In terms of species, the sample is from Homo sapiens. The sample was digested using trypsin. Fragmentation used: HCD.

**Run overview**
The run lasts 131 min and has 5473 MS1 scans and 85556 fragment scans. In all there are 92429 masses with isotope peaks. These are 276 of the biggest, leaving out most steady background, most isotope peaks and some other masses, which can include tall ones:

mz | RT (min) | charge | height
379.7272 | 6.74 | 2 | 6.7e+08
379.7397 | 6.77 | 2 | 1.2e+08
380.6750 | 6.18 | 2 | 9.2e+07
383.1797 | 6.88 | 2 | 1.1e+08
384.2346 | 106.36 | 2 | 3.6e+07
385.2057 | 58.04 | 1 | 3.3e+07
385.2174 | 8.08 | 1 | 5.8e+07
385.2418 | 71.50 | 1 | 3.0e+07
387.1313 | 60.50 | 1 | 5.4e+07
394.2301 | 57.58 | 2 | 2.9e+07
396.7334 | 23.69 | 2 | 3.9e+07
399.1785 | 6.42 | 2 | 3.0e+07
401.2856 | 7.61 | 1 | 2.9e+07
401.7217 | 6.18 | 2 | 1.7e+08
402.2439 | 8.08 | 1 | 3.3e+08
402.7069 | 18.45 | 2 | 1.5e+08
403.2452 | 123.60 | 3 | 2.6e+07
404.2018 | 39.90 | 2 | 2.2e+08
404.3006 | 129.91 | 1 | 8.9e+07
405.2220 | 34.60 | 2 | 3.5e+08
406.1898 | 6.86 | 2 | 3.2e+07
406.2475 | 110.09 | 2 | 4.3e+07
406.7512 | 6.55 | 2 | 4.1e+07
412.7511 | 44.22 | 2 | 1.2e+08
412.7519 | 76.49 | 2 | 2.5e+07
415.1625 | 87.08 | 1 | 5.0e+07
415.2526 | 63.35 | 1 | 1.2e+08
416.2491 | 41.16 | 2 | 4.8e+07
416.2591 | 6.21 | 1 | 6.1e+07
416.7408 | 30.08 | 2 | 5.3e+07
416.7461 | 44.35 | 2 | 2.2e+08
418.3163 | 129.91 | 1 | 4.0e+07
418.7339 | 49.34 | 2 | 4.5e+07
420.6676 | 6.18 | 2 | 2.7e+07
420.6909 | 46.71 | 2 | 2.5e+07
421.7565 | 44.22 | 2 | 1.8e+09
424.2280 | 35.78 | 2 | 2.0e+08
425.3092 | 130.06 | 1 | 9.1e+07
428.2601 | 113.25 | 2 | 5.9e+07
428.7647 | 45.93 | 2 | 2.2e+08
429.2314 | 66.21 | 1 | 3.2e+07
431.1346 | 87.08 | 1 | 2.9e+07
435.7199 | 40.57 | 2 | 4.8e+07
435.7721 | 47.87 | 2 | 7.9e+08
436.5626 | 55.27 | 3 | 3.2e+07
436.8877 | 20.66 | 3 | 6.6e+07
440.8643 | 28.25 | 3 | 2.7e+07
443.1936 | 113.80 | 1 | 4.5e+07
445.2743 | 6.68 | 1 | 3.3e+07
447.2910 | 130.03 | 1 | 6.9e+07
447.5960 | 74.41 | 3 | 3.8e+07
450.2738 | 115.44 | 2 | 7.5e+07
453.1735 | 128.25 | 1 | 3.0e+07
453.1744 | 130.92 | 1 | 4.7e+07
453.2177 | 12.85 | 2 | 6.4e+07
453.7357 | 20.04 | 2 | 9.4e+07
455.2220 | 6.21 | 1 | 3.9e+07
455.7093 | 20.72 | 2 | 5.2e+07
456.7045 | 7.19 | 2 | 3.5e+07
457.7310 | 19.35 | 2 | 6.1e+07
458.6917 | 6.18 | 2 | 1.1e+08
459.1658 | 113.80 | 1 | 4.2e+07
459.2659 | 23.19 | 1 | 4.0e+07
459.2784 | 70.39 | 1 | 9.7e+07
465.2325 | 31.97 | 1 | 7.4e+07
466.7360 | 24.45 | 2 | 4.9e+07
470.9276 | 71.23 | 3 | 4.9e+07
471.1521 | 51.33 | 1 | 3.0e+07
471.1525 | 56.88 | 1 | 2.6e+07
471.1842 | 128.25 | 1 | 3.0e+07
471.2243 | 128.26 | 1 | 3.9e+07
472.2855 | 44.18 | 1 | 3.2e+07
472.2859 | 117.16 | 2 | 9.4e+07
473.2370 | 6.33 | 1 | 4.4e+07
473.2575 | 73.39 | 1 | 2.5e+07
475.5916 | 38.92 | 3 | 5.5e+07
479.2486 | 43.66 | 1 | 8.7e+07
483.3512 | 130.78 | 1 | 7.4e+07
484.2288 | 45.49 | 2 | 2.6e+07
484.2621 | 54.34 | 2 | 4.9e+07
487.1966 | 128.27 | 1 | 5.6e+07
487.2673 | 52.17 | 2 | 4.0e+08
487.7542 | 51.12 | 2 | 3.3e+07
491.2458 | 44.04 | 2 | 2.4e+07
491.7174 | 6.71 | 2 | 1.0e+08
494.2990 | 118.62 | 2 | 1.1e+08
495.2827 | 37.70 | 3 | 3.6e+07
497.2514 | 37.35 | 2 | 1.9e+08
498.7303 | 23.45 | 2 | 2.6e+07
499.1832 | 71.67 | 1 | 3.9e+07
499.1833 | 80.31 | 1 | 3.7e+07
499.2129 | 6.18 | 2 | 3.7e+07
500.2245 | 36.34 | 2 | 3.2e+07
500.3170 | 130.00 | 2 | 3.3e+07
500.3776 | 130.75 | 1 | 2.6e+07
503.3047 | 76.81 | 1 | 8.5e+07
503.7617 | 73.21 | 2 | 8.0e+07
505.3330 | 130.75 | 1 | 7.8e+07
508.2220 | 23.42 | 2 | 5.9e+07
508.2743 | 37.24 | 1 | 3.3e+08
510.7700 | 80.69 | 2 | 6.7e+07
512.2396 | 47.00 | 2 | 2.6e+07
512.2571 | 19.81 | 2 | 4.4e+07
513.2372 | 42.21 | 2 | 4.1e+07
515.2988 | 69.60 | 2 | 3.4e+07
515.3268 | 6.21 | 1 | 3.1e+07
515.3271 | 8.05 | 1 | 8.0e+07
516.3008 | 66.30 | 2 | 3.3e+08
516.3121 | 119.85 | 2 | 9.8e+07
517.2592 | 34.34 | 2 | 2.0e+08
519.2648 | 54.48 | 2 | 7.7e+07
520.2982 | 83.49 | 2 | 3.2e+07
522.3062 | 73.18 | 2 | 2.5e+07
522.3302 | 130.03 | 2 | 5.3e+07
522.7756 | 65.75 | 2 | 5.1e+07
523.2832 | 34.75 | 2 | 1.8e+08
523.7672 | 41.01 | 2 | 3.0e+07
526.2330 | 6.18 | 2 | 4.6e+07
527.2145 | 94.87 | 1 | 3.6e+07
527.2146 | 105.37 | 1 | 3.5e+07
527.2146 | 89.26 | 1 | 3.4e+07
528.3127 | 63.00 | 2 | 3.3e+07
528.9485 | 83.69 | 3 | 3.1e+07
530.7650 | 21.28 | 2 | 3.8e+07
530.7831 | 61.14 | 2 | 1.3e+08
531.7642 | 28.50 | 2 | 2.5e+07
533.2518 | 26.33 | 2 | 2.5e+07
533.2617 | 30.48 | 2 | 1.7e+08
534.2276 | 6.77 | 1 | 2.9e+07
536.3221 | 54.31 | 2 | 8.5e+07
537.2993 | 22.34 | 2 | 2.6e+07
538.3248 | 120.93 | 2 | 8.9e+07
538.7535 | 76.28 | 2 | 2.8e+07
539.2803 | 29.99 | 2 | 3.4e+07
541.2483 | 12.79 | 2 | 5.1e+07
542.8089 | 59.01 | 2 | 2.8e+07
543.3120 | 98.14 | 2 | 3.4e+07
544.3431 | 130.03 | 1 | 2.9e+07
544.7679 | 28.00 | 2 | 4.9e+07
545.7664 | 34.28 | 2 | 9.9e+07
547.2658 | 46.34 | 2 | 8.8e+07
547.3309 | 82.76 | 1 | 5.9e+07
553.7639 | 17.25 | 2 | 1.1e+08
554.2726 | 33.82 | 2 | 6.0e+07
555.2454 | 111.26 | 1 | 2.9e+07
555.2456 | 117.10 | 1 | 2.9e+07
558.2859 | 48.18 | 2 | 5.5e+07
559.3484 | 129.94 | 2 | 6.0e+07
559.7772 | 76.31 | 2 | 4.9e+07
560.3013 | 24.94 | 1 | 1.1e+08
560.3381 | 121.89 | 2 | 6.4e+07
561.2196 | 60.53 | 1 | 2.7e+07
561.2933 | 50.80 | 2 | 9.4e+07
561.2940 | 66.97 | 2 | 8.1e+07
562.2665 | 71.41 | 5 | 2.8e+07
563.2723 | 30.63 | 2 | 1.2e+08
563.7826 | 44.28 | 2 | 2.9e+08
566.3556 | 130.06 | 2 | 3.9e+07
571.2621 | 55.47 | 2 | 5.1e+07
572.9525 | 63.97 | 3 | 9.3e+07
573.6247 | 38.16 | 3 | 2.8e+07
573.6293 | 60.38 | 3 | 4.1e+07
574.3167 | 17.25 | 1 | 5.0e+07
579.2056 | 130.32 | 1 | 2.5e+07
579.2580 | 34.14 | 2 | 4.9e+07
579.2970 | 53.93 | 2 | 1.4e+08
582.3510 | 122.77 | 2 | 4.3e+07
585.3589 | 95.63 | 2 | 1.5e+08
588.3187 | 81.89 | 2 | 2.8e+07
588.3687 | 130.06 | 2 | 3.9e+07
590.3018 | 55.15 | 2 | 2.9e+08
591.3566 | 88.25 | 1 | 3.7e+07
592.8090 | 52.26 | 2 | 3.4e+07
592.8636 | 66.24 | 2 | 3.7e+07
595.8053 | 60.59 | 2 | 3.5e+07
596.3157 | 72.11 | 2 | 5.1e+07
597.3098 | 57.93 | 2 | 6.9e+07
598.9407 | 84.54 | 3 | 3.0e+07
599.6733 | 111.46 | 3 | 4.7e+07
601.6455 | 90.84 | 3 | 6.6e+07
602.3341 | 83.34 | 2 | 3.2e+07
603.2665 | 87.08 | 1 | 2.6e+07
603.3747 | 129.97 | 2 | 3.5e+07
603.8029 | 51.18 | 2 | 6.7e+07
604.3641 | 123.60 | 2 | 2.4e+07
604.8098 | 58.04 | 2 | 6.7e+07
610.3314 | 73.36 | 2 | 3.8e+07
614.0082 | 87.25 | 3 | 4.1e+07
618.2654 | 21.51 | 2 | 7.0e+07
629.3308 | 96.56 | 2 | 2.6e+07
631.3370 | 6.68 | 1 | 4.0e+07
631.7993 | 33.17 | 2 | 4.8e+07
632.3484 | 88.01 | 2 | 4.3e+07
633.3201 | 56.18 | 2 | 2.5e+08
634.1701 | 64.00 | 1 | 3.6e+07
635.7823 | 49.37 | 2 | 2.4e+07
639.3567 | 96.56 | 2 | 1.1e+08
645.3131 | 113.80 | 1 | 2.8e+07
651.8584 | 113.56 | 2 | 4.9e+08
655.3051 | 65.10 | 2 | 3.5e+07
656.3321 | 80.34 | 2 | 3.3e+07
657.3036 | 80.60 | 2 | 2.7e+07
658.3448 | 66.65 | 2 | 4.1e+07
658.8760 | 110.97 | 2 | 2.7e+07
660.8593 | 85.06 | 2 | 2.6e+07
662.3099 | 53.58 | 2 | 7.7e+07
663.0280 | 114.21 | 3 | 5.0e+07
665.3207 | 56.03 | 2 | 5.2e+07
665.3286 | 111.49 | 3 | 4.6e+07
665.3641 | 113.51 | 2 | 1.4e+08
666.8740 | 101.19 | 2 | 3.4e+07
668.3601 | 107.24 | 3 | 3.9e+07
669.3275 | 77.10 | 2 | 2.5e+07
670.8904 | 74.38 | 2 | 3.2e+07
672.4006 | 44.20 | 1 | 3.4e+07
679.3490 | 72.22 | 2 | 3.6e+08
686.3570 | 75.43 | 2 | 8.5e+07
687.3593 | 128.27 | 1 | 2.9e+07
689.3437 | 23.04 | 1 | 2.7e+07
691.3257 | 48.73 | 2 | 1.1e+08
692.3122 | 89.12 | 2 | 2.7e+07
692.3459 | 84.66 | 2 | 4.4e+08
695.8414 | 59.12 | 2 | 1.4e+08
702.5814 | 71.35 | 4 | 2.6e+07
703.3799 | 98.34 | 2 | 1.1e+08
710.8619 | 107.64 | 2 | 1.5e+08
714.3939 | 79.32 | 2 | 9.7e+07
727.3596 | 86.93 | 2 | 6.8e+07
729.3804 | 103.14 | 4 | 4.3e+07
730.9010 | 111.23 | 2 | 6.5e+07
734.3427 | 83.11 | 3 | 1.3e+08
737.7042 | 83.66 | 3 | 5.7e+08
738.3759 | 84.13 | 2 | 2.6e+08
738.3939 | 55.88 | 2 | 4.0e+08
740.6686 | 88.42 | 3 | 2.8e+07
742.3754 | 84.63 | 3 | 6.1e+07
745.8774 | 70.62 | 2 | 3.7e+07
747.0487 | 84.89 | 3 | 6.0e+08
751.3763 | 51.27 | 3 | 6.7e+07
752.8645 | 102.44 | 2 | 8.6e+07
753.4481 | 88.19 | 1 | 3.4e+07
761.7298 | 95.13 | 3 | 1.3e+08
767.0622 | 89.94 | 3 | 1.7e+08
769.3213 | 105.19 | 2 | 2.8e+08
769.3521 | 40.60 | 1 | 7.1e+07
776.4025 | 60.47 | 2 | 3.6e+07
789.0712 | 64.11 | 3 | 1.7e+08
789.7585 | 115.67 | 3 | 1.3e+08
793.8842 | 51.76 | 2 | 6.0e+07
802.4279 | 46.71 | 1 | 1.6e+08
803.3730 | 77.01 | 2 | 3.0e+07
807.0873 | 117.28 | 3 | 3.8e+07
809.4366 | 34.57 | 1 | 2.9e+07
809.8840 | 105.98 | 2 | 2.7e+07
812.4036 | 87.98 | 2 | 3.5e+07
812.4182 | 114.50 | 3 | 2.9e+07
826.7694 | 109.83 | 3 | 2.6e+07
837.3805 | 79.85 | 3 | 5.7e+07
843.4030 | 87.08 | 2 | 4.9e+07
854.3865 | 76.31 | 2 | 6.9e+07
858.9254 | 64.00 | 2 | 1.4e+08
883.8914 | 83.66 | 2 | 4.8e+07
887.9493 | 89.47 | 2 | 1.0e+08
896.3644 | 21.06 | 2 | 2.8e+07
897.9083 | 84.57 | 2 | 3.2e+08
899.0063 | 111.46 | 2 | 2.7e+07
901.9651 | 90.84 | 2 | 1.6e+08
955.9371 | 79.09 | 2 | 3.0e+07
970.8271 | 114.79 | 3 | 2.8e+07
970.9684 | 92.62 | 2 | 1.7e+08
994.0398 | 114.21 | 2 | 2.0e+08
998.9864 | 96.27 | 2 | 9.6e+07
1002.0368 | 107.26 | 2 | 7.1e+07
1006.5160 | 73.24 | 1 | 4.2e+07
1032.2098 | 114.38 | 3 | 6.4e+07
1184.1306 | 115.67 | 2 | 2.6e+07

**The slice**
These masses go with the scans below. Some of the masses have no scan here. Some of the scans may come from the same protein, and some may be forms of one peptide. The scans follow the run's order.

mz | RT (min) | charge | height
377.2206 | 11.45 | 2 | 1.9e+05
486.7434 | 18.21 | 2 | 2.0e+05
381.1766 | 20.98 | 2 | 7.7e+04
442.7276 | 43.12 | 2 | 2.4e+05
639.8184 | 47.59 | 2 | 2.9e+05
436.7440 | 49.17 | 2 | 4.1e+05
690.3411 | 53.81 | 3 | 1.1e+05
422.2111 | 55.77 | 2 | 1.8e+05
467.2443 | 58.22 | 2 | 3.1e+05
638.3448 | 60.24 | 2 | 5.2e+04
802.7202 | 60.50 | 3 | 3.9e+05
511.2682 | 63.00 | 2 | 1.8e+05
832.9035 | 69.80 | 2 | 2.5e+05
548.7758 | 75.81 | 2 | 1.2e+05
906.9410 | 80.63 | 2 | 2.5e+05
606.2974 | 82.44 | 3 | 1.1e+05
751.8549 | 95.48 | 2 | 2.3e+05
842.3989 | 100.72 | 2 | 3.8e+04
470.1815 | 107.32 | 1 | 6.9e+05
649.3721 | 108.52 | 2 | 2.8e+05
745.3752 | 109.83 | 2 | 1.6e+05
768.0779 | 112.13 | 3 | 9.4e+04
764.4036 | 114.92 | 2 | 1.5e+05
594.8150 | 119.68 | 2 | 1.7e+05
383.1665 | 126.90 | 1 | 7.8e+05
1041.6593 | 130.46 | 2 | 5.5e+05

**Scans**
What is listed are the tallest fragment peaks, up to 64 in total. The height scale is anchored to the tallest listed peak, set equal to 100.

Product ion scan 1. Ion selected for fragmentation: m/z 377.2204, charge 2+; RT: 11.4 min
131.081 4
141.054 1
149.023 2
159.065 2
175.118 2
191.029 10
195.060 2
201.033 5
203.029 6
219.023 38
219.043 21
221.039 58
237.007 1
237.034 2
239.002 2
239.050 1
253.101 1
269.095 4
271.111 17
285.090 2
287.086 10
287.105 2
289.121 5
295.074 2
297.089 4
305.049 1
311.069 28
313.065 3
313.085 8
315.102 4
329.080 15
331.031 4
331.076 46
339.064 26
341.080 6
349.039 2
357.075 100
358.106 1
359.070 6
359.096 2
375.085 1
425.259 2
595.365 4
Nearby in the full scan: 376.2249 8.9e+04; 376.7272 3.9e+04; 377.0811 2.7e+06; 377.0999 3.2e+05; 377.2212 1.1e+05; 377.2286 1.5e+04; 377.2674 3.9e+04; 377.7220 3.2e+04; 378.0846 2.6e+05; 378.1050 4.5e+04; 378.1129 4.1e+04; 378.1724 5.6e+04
Peptide matches: unknown

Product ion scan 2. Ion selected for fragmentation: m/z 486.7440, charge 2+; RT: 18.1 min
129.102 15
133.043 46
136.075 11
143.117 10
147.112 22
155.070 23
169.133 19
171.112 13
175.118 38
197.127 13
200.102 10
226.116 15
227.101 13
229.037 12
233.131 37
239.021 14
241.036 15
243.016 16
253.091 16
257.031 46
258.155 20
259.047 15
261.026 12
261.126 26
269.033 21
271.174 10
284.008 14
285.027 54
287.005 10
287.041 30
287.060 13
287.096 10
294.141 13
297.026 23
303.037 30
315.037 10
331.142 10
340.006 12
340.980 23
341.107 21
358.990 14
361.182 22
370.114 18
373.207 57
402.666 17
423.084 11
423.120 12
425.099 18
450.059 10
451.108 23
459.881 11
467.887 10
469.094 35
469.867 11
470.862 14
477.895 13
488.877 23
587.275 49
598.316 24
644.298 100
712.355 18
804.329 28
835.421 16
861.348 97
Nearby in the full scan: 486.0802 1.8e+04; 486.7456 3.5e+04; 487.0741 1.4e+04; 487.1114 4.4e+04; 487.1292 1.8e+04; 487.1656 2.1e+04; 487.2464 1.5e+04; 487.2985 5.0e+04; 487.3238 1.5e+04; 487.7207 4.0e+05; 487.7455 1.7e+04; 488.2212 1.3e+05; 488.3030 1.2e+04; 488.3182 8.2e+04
Peptide matches:
1. M[Oxidation]LNPQPEK (55%)
2. something else (45%)
Protein: Exportin-T (XPOT, O43592), if the peptide is right
Fragment matches:
y1: 147.112
y3: 373.207
y5: 598.316
y6: 712.355
b2: 261.126
y1-H2O: 129.102
b2-CH4SO: 197.127
a2: 233.131

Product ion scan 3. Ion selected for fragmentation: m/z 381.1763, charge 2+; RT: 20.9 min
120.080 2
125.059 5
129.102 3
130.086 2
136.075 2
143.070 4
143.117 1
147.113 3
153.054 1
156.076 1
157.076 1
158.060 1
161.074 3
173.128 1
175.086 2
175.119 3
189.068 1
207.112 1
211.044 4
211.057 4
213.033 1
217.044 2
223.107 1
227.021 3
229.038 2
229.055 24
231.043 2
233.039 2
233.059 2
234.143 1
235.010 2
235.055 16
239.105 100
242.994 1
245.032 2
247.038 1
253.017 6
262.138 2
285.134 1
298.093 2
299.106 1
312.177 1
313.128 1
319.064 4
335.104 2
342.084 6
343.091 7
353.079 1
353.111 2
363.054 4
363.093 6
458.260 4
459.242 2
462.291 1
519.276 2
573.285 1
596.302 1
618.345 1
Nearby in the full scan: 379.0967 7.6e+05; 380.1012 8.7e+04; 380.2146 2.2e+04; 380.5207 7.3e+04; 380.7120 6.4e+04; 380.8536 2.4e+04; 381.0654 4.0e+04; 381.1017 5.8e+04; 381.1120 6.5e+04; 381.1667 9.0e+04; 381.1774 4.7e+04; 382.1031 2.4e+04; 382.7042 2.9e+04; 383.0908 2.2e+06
Peptide matches:
1. GMDPVDK (90%)
Protein: Exportin-T (XPOT, O43592)
Fragment matches:
y1: 147.113
y2: 262.138
y4: 458.260
y5: 573.285
b2: 189.068
y1-H2O: 129.102
y1-NH3: 130.086
a2: 161.074

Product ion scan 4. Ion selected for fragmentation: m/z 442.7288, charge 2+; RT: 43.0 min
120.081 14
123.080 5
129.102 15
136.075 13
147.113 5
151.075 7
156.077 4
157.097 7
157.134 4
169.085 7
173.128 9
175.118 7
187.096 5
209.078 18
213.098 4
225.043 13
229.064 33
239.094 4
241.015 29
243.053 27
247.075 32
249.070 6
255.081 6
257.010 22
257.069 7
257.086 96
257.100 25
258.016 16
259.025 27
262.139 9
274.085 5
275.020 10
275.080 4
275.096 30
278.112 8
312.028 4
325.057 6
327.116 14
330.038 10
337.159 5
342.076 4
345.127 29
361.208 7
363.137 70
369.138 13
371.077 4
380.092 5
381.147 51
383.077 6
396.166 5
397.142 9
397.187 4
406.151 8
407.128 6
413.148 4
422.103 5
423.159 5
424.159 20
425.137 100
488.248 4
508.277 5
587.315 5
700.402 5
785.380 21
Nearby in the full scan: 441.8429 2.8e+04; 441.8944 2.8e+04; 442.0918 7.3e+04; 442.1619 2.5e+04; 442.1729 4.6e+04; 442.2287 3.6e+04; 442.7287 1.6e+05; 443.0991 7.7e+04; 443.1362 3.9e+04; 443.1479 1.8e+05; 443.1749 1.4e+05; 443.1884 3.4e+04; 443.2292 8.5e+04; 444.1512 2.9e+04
Peptide matches:
1. VGGYFVDK (90%)
Protein: Endoplasmic reticulum protein SC65 (P3H4, Q92791)
Fragment matches:
y1: 147.113
y2: 262.139
y3: 361.208
y4: 508.277
y7: 785.380
b2: 157.097
a2: 129.102
imm F: 120.081
imm Y: 136.075

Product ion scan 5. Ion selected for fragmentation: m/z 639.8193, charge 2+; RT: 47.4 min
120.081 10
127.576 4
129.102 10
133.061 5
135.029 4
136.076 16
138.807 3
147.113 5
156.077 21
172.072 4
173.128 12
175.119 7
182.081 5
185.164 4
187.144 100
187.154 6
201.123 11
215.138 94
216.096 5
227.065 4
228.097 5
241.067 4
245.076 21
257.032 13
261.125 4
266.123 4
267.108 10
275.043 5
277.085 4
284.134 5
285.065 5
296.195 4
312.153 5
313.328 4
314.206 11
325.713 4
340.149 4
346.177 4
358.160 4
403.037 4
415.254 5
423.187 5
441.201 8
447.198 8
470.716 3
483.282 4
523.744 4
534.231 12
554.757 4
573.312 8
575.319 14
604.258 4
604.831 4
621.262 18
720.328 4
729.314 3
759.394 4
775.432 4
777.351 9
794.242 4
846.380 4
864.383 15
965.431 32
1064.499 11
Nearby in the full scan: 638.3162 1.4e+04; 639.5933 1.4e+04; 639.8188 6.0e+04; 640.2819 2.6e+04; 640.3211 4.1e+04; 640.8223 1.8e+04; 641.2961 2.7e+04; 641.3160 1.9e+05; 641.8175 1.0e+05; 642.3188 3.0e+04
Peptide matches:
1. TLVTSGVSSYQH (99%)
Protein: Exportin-T (XPOT, O43592)
Fragment matches:
y1: 156.077
y2: 284.134
y3: 447.198
y4: 534.231
y5: 621.262
y6: 720.328
y7: 777.351
y8: 864.383
y9: 965.431
y10: 1064.499
b2: 215.138
b3: 314.206
b4: 415.254
y2-H2O: 266.123
y2-NH3: 267.108
y8-H2O: 846.380
y10-H2O++: 523.744
b3-H2O: 296.195
a2: 187.144
int. VT-CO: 173.128
int. VT: 201.123
imm Y: 136.076

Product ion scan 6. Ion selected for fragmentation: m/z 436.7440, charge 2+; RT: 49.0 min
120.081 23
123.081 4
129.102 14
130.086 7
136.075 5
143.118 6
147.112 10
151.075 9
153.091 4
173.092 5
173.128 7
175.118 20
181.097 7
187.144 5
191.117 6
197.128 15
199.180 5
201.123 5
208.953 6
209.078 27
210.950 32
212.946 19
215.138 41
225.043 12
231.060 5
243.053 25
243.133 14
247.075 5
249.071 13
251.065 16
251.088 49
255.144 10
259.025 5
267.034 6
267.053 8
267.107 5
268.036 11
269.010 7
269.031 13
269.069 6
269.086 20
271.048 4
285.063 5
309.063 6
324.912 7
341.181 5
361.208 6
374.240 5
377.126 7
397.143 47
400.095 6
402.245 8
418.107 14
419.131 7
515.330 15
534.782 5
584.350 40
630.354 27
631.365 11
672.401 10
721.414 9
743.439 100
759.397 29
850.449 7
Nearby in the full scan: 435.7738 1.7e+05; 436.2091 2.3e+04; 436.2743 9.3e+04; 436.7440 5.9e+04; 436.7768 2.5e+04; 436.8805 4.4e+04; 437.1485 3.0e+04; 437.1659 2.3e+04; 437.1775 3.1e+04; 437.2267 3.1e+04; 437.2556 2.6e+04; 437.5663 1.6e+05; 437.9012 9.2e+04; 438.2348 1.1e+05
Peptide matches:
1. IEDILNR (90%)
Protein: Exportin-T (XPOT, O43592) (or a close relative)
Fragment matches:
y1: 175.118
y3: 402.245
y4: 515.330
y5: 630.354
y6: 759.397
b2: 243.133
a2: 215.138

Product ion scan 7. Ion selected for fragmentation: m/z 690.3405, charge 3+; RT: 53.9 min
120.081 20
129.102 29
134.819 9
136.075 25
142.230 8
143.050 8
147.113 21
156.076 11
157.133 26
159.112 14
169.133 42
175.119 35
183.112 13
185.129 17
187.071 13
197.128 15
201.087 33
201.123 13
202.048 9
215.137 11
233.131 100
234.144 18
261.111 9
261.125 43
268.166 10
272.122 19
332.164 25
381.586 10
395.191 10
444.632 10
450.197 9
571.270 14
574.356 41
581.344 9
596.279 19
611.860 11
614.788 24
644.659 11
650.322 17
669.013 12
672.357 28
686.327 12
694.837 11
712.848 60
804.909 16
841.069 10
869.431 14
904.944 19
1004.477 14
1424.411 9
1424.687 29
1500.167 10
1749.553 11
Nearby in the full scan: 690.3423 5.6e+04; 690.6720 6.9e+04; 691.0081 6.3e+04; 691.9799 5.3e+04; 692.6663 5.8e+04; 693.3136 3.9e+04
Peptide matches:
1. M[Oxidation]LAEALPVSHGAHFSGDVSK (90%)
Protein: Exportin-T (XPOT, O43592)
Fragment matches:
y1: 147.113
y2: 234.144
y10: 1004.477
y11++: 571.270
y12++: 614.788
y14: 1424.687
y14++: 712.848
y16++: 804.909
y17++: 869.431
y18++: 904.944
b2: 261.125
b3: 332.164
y1-H2O: 129.102
b2-CH4SO: 197.128
b3-CH4SO: 268.166
a2: 233.131
int. LA-CO: 157.133
int. LA: 185.129
int. AE: 201.087
int. AEA: 272.122
imm F: 120.081

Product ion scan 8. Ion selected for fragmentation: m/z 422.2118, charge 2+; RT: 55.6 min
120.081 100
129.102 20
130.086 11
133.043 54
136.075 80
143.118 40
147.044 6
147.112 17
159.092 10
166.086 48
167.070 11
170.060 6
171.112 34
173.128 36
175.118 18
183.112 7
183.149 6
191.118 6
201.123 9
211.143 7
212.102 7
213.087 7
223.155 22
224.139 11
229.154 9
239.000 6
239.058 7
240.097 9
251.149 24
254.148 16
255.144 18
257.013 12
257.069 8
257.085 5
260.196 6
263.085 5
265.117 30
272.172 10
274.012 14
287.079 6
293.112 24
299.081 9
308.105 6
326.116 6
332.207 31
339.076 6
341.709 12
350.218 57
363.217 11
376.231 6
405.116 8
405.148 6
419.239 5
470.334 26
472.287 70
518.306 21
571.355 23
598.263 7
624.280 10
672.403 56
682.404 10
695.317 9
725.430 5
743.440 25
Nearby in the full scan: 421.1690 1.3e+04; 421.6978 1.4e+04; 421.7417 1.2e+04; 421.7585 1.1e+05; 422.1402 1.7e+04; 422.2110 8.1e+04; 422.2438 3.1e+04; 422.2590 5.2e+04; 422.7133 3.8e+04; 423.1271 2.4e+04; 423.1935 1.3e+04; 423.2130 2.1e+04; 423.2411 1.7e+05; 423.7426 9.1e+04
Peptide matches:
1. HIVPAC[Carbamidomethyl]F (95%)
Protein: Exportin-T (XPOT, O43592)
Fragment matches:
y1: 166.086
y2: 326.116
b2: 251.149
b3: 350.218
b4++: 224.139
b5: 518.306
y2-H2O: 308.105
b3-H2O: 332.207
a2: 223.155
imm F: 120.081
imm C(cam): 133.043

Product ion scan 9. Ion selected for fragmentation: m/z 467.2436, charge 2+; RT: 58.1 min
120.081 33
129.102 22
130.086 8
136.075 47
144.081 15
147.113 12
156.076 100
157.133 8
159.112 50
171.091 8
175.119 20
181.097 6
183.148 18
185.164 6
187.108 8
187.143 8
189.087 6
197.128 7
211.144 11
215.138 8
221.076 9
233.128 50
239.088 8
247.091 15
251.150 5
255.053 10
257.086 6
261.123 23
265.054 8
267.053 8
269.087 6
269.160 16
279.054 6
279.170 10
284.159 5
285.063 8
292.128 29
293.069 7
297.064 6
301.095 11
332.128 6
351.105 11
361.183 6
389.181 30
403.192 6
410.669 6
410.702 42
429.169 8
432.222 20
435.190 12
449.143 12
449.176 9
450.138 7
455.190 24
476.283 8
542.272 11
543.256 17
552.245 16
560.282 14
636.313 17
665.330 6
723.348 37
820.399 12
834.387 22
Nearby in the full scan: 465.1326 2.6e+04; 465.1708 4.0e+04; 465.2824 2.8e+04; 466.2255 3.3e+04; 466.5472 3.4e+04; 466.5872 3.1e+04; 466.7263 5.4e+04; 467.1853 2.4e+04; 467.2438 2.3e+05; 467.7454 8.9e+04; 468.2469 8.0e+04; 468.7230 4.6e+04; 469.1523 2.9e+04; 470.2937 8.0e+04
Peptide matches:
1. LPYQYLH (99%)
Protein: Endoplasmic reticulum protein SC65 (P3H4, Q92791)
Fragment matches:
y1: 156.076
y2: 269.160
y3: 432.222
y4: 560.282
y5: 723.348
y6: 820.399
y6++: 410.702
b2: 211.144
b5: 665.330
y2-H2O: 251.150
y4-H2O: 542.272
y4-NH3: 543.256
a2: 183.148
int. PYQ: 389.181
int. YQY: 455.190
int. PYQY: 552.245
imm Y: 136.075

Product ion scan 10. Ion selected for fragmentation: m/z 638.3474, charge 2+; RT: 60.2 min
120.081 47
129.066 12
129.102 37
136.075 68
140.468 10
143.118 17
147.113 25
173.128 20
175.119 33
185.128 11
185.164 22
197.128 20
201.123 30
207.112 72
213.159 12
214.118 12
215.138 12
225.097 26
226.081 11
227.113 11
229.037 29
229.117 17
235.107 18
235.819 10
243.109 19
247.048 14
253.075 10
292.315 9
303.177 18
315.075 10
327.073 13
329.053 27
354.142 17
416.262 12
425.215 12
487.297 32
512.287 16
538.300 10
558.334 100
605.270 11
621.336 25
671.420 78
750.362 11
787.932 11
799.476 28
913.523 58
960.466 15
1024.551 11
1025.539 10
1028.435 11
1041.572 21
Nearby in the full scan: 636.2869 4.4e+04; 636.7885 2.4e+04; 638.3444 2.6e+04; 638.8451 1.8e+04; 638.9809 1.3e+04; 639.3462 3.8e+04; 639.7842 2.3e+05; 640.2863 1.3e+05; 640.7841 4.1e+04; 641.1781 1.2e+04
Peptide matches:
1. SFQNQIAAIQR (90%)
Protein: Integrator complex subunit 1 (INTS1, Q8N201)
Fragment matches:
y1: 175.119
y2: 303.177
y3: 416.262
y4: 487.297
y5: 558.334
y6: 671.420
y7: 799.476
y8: 913.523
y9: 1041.572
b2: 235.107
b5: 605.270
y9-NH3: 1024.551
a2: 207.112
int. IA: 185.128
int. QN: 243.109
imm F: 120.081

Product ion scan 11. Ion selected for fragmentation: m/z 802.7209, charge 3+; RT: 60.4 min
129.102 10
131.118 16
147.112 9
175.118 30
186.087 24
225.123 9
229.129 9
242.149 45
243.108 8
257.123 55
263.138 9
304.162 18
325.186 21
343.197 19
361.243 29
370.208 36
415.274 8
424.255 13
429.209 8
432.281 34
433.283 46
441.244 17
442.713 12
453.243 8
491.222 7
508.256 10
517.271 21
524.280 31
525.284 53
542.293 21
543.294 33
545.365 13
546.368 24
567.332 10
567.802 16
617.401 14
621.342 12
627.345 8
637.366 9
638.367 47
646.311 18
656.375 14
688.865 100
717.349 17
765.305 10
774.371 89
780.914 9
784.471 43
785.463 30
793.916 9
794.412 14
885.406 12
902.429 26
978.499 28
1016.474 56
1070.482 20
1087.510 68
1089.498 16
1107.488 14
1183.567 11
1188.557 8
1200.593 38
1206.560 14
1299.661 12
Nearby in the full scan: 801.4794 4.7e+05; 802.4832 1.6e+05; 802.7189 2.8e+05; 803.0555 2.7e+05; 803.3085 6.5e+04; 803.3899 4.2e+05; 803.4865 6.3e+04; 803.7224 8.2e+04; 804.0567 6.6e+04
Peptide matches:
1. LQTVTGSGM[Oxidation]SEVIANQGAENVER (99%)
Protein: Exportin-T (XPOT, O43592)
Fragment matches:
y1: 175.118
y2: 304.162
y4: 517.271
y5: 646.311
y6: 717.349
y7: 774.371
y8: 902.429
y9: 1016.474
y10: 1087.510
y11: 1200.593
y12: 1299.661
b2: 242.149
b3: 343.197
b11: 1107.488
b12: 1206.560
y8-NH3: 885.406
y8-H2O++: 442.713
y10-NH3: 1070.482
y11-NH3: 1183.567
b2-NH3: 225.123
b3-H2O: 325.186
b4-H2O: 424.255
b12-H2O: 1188.557
int. AN: 186.087
int. NQ: 243.108
int. QGA: 257.123

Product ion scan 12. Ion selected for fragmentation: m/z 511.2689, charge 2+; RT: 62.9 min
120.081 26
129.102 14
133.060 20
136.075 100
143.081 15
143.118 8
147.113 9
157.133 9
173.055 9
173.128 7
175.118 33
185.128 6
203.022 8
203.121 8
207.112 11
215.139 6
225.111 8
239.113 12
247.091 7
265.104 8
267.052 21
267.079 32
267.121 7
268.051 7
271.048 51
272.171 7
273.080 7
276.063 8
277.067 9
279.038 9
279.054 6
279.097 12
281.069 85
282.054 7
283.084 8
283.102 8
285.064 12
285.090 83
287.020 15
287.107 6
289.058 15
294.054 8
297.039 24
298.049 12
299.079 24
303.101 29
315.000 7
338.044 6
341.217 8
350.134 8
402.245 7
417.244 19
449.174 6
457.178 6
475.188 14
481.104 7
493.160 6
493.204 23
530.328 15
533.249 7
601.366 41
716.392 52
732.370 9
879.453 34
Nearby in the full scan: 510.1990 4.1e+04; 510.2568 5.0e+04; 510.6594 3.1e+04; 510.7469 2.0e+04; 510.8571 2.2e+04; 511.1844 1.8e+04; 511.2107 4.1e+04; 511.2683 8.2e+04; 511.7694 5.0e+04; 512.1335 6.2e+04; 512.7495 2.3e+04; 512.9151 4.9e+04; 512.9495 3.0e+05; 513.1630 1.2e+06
Peptide matches:
1. AAYDAILER (99%)
Protein: Mitogen-activated protein kinase 8 (MAPK8, P45983)
Fragment matches:
y1: 175.118
y3: 417.244
y4: 530.328
y5: 601.366
y6: 716.392
y7: 879.453
b2: 143.081
int. AYD: 350.134
imm Y: 136.075

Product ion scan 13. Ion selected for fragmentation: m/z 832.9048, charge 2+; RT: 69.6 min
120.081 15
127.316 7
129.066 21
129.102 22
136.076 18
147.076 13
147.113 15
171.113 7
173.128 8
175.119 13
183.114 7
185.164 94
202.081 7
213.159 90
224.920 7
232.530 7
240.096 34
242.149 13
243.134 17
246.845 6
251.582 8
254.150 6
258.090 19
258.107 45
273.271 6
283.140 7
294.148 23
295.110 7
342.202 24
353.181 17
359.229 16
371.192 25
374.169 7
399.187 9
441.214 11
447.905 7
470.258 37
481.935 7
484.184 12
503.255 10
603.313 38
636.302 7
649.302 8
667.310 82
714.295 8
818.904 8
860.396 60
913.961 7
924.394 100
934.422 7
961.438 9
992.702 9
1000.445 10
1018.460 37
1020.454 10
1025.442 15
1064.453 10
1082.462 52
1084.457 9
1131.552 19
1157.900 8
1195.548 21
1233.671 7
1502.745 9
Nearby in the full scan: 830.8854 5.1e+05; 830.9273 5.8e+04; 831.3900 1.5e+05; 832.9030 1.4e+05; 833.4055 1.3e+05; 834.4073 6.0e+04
Peptide matches:
1. VIEQLGTPC[Carbamidomethyl]PEFM[Oxidation]K (99%)
Protein: Mitogen-activated protein kinase 8 (MAPK8, P45983) (or a close relative)
Fragment matches:
y1: 147.113
y2: 294.148
y3: 441.214
y5: 667.310
y7: 924.394
y8: 1025.442
y9: 1082.462
y10: 1195.548
b2: 213.159
b3: 342.202
b4: 470.258
y1-H2O: 129.102
y5-CH4SO: 603.313
y5-H2O: 649.302
y7-CH4SO: 860.396
y8-CH4SO: 961.438
y9-CH4SO: 1018.460
y9-H2O: 1064.453
y10-CH4SO: 1131.552
a2: 185.164
int. LG: 171.113
int. EQ-H2O: 240.096
int. QL: 242.149
int. IE: 243.134
int. PC[Carbamidomethyl]: 258.090
int. EQ: 258.107
int. FM[Oxidation]: 295.110
int. IEQ-H2O: 353.181
int. IEQ: 371.192
int. PEF: 374.169
int. PC[Carbamidomethyl]PE: 484.184
imm F: 120.081

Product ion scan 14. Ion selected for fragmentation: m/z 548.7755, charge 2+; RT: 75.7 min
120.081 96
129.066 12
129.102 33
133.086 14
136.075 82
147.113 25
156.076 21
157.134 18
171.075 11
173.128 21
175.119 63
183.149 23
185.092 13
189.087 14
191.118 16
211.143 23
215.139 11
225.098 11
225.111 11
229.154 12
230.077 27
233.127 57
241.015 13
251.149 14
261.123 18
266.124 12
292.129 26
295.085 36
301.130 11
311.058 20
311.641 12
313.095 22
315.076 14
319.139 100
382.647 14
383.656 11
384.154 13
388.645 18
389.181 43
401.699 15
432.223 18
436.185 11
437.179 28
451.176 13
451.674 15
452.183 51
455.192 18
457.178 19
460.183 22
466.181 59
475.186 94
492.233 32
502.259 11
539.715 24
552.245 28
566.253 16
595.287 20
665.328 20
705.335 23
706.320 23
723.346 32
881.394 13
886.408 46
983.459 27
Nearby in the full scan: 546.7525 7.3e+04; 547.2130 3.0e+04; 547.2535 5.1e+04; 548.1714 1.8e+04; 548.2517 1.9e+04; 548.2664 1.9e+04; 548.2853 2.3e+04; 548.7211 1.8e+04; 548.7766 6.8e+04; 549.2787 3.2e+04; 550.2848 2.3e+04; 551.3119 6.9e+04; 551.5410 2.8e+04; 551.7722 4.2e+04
Against scan 9, this peptide measures about 163.06 Da heavier. The peaks in common include that scan's b2 and b5. Shifted by that mass: scan 9's y1 to 319.139 (y2 here), y2 to 432.223 (y3 here), y3 to 595.287 (y4 here), y4 to 723.346 (y5 here), y5 to 886.408 (y6 here).
Peptide matches:
1. LPYQYLHY (99%)
Protein: Endoplasmic reticulum protein SC65 (P3H4, Q92791)
Fragment matches:
y2: 319.139
y3: 432.223
y4: 595.287
y5: 723.346
y6: 886.408
y7: 983.459
y7++: 492.233
b2: 211.143
b4: 502.259
b5: 665.328
y2-H2O: 301.130
y5-NH3: 706.320
a2: 183.149
int. PYQ: 389.181
int. YQY: 455.192
int. PYQY: 552.245
imm Y: 136.075

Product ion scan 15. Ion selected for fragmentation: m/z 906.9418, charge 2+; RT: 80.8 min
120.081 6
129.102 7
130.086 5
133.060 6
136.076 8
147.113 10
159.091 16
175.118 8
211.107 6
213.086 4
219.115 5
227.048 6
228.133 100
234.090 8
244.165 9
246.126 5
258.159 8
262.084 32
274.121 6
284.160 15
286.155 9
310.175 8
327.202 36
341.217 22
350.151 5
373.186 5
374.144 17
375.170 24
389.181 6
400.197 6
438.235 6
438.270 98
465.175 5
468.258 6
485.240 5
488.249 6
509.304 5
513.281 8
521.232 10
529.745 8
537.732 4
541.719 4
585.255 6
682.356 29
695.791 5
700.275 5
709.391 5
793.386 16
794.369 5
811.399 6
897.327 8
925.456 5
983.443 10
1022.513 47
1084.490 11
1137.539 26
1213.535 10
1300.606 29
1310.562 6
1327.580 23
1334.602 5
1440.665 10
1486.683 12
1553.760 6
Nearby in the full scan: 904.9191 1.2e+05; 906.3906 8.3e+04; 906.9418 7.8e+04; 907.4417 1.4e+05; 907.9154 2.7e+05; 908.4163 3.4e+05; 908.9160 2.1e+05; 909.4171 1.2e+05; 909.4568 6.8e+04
Peptide matches:
1. INVWYDPSEAEAPPPK (99%)
Protein: Mitogen-activated protein kinase 8 (MAPK8, P45983)
Fragment matches:
y1: 147.113
y2: 244.165
y3: 341.217
y4: 438.270
y5: 509.304
y7: 709.391
y9: 925.456
y10: 1022.513
y11: 1137.539
y12: 1300.606
y13: 1486.683
y14++: 793.386
b2: 228.133
b3: 327.202
b4: 513.281
y1-H2O: 129.102
y1-NH3: 130.086
b2-NH3: 211.107
b3-NH3: 310.175
int. DP: 213.086
int. VW-CO: 258.159
int. VW: 286.155
int. WY: 350.151
int. NVW: 400.197
int. WYD: 465.175
int. PSEAEA: 585.255
imm Y: 136.076
imm W: 159.091

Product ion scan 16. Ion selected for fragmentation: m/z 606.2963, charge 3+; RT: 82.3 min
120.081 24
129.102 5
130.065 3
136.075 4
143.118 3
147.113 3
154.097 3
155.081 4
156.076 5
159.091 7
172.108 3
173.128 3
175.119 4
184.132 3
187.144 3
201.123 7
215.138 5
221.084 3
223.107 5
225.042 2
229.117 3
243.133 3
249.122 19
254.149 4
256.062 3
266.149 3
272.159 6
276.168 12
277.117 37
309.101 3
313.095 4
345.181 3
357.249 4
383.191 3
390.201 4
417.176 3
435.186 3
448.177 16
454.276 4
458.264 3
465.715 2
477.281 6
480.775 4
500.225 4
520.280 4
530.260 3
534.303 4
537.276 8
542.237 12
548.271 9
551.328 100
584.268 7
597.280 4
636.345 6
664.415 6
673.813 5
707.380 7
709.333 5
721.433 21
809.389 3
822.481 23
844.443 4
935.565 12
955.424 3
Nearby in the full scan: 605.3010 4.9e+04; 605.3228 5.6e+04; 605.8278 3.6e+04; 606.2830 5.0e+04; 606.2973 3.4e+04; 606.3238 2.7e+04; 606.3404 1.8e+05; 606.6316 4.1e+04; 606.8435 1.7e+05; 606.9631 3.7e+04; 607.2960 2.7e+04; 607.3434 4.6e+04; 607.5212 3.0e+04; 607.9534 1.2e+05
Peptide matches:
1. QASLADC[Carbamidomethyl]LNHAVGFASR (99%)
Protein: Exportin-T (XPOT, O43592)
Fragment matches:
y1: 175.119
y5: 537.276
y6: 636.345
y7: 707.380
y8: 844.443
y12++: 673.813
y13++: 709.333
y15++: 809.389
b4-NH3: 383.191
b9-H2O: 955.424
a2: 172.108
imm F: 120.081

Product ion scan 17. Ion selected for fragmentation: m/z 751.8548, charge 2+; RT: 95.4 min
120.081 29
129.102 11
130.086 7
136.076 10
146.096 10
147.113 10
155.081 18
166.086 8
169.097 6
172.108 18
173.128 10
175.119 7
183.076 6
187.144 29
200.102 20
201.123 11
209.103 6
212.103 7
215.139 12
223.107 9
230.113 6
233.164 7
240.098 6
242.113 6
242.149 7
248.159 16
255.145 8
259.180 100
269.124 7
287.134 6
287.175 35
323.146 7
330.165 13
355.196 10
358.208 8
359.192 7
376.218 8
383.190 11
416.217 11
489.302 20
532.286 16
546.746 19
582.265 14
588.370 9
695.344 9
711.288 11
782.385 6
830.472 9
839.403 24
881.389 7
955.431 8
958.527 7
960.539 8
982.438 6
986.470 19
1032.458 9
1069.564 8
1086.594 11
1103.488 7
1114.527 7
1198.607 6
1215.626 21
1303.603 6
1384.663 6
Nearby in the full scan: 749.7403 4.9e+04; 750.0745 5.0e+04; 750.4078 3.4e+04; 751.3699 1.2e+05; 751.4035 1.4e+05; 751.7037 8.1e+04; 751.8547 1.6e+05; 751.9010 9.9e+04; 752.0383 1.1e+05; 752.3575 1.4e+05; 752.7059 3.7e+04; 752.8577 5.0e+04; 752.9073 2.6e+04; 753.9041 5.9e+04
Peptide matches:
1. QASLADC[Carbamidomethyl]LNHAVGF (85%)
2. something else (15%)
Protein: Exportin-T (XPOT, O43592)
Fragment matches:
y1: 166.086
y2: 223.107
y9: 1032.458
y10: 1103.488
y12: 1303.603
b2: 200.102
b3: 287.134
b2-NH3: 183.076
b3-H2O: 269.124
b4-NH3: 383.190
b9-H2O: 955.431
b10-H2O++: 546.746
b11-H2O++: 582.265
a2: 172.108
int. NHA: 323.146
imm F: 120.081

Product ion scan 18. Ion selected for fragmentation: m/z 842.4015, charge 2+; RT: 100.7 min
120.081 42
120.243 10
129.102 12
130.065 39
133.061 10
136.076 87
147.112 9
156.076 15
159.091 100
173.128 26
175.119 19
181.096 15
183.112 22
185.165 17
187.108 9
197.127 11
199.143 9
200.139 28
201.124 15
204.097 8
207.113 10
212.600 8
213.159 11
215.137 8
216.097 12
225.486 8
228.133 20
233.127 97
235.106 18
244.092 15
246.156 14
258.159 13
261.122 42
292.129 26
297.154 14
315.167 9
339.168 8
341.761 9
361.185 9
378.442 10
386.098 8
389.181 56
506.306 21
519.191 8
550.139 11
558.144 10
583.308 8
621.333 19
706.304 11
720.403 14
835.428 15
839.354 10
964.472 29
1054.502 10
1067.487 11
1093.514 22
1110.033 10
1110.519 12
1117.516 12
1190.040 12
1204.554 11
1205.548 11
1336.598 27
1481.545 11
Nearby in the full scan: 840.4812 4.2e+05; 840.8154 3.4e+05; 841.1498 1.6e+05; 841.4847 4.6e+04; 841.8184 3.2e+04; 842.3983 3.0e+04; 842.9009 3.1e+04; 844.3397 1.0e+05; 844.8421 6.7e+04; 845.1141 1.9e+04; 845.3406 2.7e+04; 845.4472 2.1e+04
Peptide matches:
1. FSIDQEEDVDFLAR (90%)
Protein: Exportin-T (XPOT, O43592)
Fragment matches:
y1: 175.119
y2: 246.156
y4: 506.306
y5: 621.333
y6: 720.403
y7: 835.428
y8: 964.472
y9: 1093.514
y11: 1336.598
b2: 235.106
y10-NH3: 1204.554
a2: 207.113
imm F: 120.081
y10-NH3 iso1: 1205.548

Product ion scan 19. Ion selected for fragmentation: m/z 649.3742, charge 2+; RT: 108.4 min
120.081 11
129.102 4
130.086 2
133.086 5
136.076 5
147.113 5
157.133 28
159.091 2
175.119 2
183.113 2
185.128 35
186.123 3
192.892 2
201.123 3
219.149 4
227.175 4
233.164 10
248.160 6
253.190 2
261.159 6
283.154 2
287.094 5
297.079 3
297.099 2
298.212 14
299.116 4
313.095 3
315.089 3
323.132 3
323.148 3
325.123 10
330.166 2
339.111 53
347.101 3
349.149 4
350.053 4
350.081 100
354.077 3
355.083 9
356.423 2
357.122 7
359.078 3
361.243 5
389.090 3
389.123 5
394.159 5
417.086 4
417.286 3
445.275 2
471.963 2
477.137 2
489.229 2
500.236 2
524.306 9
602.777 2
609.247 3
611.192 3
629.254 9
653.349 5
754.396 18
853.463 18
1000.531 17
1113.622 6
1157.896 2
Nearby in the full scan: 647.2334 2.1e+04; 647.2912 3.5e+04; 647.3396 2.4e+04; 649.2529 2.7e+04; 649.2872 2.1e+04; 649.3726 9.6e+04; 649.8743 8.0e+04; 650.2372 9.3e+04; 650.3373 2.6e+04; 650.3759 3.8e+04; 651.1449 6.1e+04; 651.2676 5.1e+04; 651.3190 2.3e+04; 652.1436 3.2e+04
Peptide matches:
1. ALLFVTEYLTK (99%)
Protein: Exportin-T (XPOT, O43592)
Fragment matches:
y1: 147.113
y2: 248.160
y3: 361.243
y4: 524.306
y5: 653.349
y6: 754.396
y7: 853.463
y8: 1000.531
y9: 1113.622
b2: 185.128
b3: 298.212
b4: 445.275
y1-H2O: 129.102
y1-NH3: 130.086
a2: 157.133
a4: 417.286
int. VTE: 330.166
int. TEY: 394.159
imm F: 120.081
imm Y: 136.076

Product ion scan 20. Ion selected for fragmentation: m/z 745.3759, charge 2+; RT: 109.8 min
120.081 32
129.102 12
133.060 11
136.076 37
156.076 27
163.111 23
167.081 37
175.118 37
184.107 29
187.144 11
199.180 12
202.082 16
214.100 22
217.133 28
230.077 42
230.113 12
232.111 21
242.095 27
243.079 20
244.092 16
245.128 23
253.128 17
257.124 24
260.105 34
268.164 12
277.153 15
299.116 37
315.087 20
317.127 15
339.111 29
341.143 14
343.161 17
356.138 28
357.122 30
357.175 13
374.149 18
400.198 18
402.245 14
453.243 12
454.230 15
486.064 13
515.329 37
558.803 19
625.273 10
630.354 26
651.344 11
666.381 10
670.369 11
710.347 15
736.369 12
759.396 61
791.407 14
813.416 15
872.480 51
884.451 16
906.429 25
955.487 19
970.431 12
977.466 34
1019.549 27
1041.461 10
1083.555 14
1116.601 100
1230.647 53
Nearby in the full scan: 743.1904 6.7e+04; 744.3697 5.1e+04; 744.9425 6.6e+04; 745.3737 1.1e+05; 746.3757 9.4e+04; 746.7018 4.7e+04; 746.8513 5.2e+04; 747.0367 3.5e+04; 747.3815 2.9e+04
Relative to scan 6, this peptide measures about 617.26 Da heavier. The peaks in common include that scan's y1, y3, y4, y5 and y6.
Peptide matches:
1. QMNPFIEDILNR (99%)
Protein: Exportin-T (XPOT, O43592)
Fragment matches:
y1: 175.118
y3: 402.245
y4: 515.329
y5: 630.354
y6: 759.396
y7: 872.480
y8: 1019.549
y9: 1116.601
y9++: 558.803
y10: 1230.647
b2: 260.105
b3: 374.149
b2-H2O: 242.095
b2-NH3: 243.079
b3-H2O: 356.138
b3-NH3: 357.122
a2: 232.111
parent-H2O++: 736.369
int. PF-CO: 217.133
int. PF: 245.128
imm F: 120.081
Probable second peptide in the scan: LPQLVDM[Oxidation]AAQIADGM[Oxidation]AYIER [z=3] - y5 651.344, b6 666.381, b7 813.416, b8 884.451, b9 955.487, y8 970.431, y9 1041.461

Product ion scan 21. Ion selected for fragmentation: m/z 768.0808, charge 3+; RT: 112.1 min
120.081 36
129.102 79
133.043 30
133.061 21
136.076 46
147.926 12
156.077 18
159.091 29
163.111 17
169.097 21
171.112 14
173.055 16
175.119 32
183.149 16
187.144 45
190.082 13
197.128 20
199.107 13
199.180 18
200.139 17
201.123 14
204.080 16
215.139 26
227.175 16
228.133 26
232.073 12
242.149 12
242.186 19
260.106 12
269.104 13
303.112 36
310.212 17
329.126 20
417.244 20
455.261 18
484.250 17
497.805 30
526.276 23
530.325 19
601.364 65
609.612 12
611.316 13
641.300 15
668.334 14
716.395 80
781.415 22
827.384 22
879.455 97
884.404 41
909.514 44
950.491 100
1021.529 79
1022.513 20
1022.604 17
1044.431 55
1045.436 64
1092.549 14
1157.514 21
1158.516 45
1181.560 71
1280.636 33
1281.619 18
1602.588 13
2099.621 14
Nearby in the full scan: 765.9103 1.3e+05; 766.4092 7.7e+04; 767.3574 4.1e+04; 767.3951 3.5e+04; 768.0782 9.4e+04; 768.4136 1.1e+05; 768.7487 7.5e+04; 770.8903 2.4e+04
Against scan 12, this peptide measures about 1280.70 Da heavier. Recurring here: scan 12's y1, y3, y4, y5, y6 and y7.
Peptide matches:
1. LKPIGSGAQGIVC[Carbamidomethyl]AAYDAILER (99%)
Protein: Mitogen-activated protein kinase 8 (MAPK8, P45983)
Fragment matches:
y1: 175.119
y3: 417.244
y4: 530.325
y5: 601.364
y6: 716.395
y7: 879.455
y8: 950.491
y9: 1021.529
y10: 1181.560
y11: 1280.636
b2: 242.186
b10: 909.514
b10++: 455.261
b11: 1022.604
y20-NH3++: 1022.513
int. IG: 171.112
int. IL-CO: 199.180
int. C[Carbamidomethyl]A-CO: 204.080
int. IL: 227.175
int. C[Carbamidomethyl]A: 232.073
int. VC[Carbamidomethyl]: 260.106
int. C[Carbamidomethyl]AA: 303.112
imm C(cam): 133.043
imm Y: 136.076

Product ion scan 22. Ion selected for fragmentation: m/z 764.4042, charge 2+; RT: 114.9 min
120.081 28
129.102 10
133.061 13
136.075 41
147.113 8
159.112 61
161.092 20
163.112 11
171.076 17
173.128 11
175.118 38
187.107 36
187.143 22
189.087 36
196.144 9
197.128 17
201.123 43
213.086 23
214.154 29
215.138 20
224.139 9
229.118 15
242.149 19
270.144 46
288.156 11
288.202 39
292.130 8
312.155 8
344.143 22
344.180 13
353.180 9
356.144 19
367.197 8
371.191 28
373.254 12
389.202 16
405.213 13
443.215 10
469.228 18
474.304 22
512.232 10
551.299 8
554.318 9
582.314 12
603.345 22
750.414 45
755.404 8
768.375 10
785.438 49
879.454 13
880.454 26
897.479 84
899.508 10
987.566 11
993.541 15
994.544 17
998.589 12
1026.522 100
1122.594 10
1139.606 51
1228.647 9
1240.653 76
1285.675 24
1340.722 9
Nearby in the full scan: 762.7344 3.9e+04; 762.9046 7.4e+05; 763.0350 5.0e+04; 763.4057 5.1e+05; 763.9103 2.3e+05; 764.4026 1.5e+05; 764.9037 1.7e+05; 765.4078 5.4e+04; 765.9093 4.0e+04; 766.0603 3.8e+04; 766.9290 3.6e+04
Peptide matches:
1. TSVTLEFFETVVR (99%)
Protein: Exportin-T (XPOT, O43592)
Fragment matches:
y1: 175.118
y3: 373.254
y4: 474.304
y5: 603.345
y6: 750.414
y7: 897.479
y8: 1026.522
y9: 1139.606
y10: 1240.653
b2: 189.087
b3: 288.156
b4: 389.202
y6-NH3++: 367.197
y7-NH3: 880.454
b2-H2O: 171.076
b3-H2O: 270.144
b4-H2O: 371.191
a2: 161.092
parent-H2O++: 755.404
int. SV-CO: 159.112
int. VT-CO: 173.128
int. SV: 187.107
int. TL-CO: 187.143
int. TL-H2O: 197.128
int. VT: 201.123
int. TL: 215.138
int. TLE: 344.180
imm F: 120.081

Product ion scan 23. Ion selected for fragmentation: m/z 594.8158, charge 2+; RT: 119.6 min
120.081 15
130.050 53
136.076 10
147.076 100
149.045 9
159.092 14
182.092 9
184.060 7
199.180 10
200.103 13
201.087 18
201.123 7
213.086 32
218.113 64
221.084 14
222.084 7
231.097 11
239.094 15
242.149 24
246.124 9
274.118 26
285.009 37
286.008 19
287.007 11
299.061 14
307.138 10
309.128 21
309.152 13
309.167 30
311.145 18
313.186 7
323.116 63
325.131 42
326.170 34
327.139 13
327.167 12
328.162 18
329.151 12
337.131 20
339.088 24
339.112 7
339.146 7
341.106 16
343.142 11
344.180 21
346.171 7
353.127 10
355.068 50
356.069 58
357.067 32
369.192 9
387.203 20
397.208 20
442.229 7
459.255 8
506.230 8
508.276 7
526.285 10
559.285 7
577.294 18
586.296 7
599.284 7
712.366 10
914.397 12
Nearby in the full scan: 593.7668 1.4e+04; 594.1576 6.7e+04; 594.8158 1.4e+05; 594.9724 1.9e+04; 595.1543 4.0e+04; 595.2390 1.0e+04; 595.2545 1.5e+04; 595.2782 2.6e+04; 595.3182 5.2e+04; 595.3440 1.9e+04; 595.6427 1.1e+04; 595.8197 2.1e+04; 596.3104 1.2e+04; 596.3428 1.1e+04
Peptide matches:
1. ETLISWLQAQ (99%)
Protein: Exportin-T (XPOT, O43592)
Fragment matches:
y1: 147.076
y2: 218.113
y3: 346.171
y4: 459.255
b2: 231.097
b3: 344.180
y1-NH3: 130.050
y2-H2O: 200.103
y2-NH3: 201.087
y3-H2O: 328.162
y4-NH3: 442.229
b2-H2O: 213.086
b3-H2O: 326.170
b5-H2O: 526.285
b6-H2O: 712.366
parent-NH3++: 586.296
int. LQA: 313.186
int. ISW-H2O: 369.192
int. ISW: 387.203
imm W: 159.092

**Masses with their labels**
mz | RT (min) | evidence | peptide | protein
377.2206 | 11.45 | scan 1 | no label | -
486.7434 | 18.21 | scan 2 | M[Oxidation]LNPQPEK (uncertain) | XPOT, if the peptide is right
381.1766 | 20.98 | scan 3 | GMDPVDK | XPOT
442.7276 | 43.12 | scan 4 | VGGYFVDK | P3H4
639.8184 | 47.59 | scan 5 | TLVTSGVSSYQH | XPOT
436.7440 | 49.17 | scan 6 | IEDILNR | XPOT (or a close relative)
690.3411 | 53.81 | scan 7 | M[Oxidation]LAEALPVSHGAHFSGDVSK | XPOT
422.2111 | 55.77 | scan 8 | HIVPAC[Carbamidomethyl]F | XPOT
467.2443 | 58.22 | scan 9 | LPYQYLH | P3H4
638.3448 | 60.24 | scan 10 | SFQNQIAAIQR | INTS1
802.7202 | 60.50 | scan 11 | LQTVTGSGM[Oxidation]SEVIANQGAENVER | XPOT
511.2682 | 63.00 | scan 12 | AAYDAILER | MAPK8
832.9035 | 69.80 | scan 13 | VIEQLGTPC[Carbamidomethyl]PEFM[Oxidation]K | MAPK8 (or a close relative)
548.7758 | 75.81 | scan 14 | LPYQYLHY | P3H4
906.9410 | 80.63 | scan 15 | INVWYDPSEAEAPPPK | MAPK8
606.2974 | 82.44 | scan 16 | QASLADC[Carbamidomethyl]LNHAVGFASR | XPOT
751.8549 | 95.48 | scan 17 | QASLADC[Carbamidomethyl]LNHAVGF | XPOT
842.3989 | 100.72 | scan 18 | FSIDQEEDVDFLAR | XPOT
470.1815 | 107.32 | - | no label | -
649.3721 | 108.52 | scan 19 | ALLFVTEYLTK | XPOT
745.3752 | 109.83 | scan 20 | QMNPFIEDILNR | XPOT
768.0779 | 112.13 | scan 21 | LKPIGSGAQGIVC[Carbamidomethyl]AAYDAILER | MAPK8
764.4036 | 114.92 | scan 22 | TSVTLEFFETVVR | XPOT
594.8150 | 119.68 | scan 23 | ETLISWLQAQ | XPOT
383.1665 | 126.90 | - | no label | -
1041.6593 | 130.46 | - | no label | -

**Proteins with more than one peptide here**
- Scans 3, 5, 6, 7, 8, 11, 16, 17, 18, 19, 20, 22 and 23: 13 peptides of Exportin-T (XPOT, O43592). These scans cover residues 81-90, 110-120, 254-260, 277-290, 455-474, 484-508, 558-569, 644-660, 802-824 and 872-878 of its 962 residues. 1 of the peptides could also come from a close relative. Scan 2 may belong here too.
- Scans 4, 9 and 14: 3 peptides of Endoplasmic reticulum protein SC65 (P3H4, Q92791). These scans cover residues 143-150 and 283-290 of its 437 residues.
- Scans 12, 13, 15 and 21: 4 peptides of Mitogen-activated protein kinase 8 (MAPK8, P45983). These scans cover residues 29-50, 237-250 and 321-336 of its 427 residues. 1 of the peptides could also come from a close relative.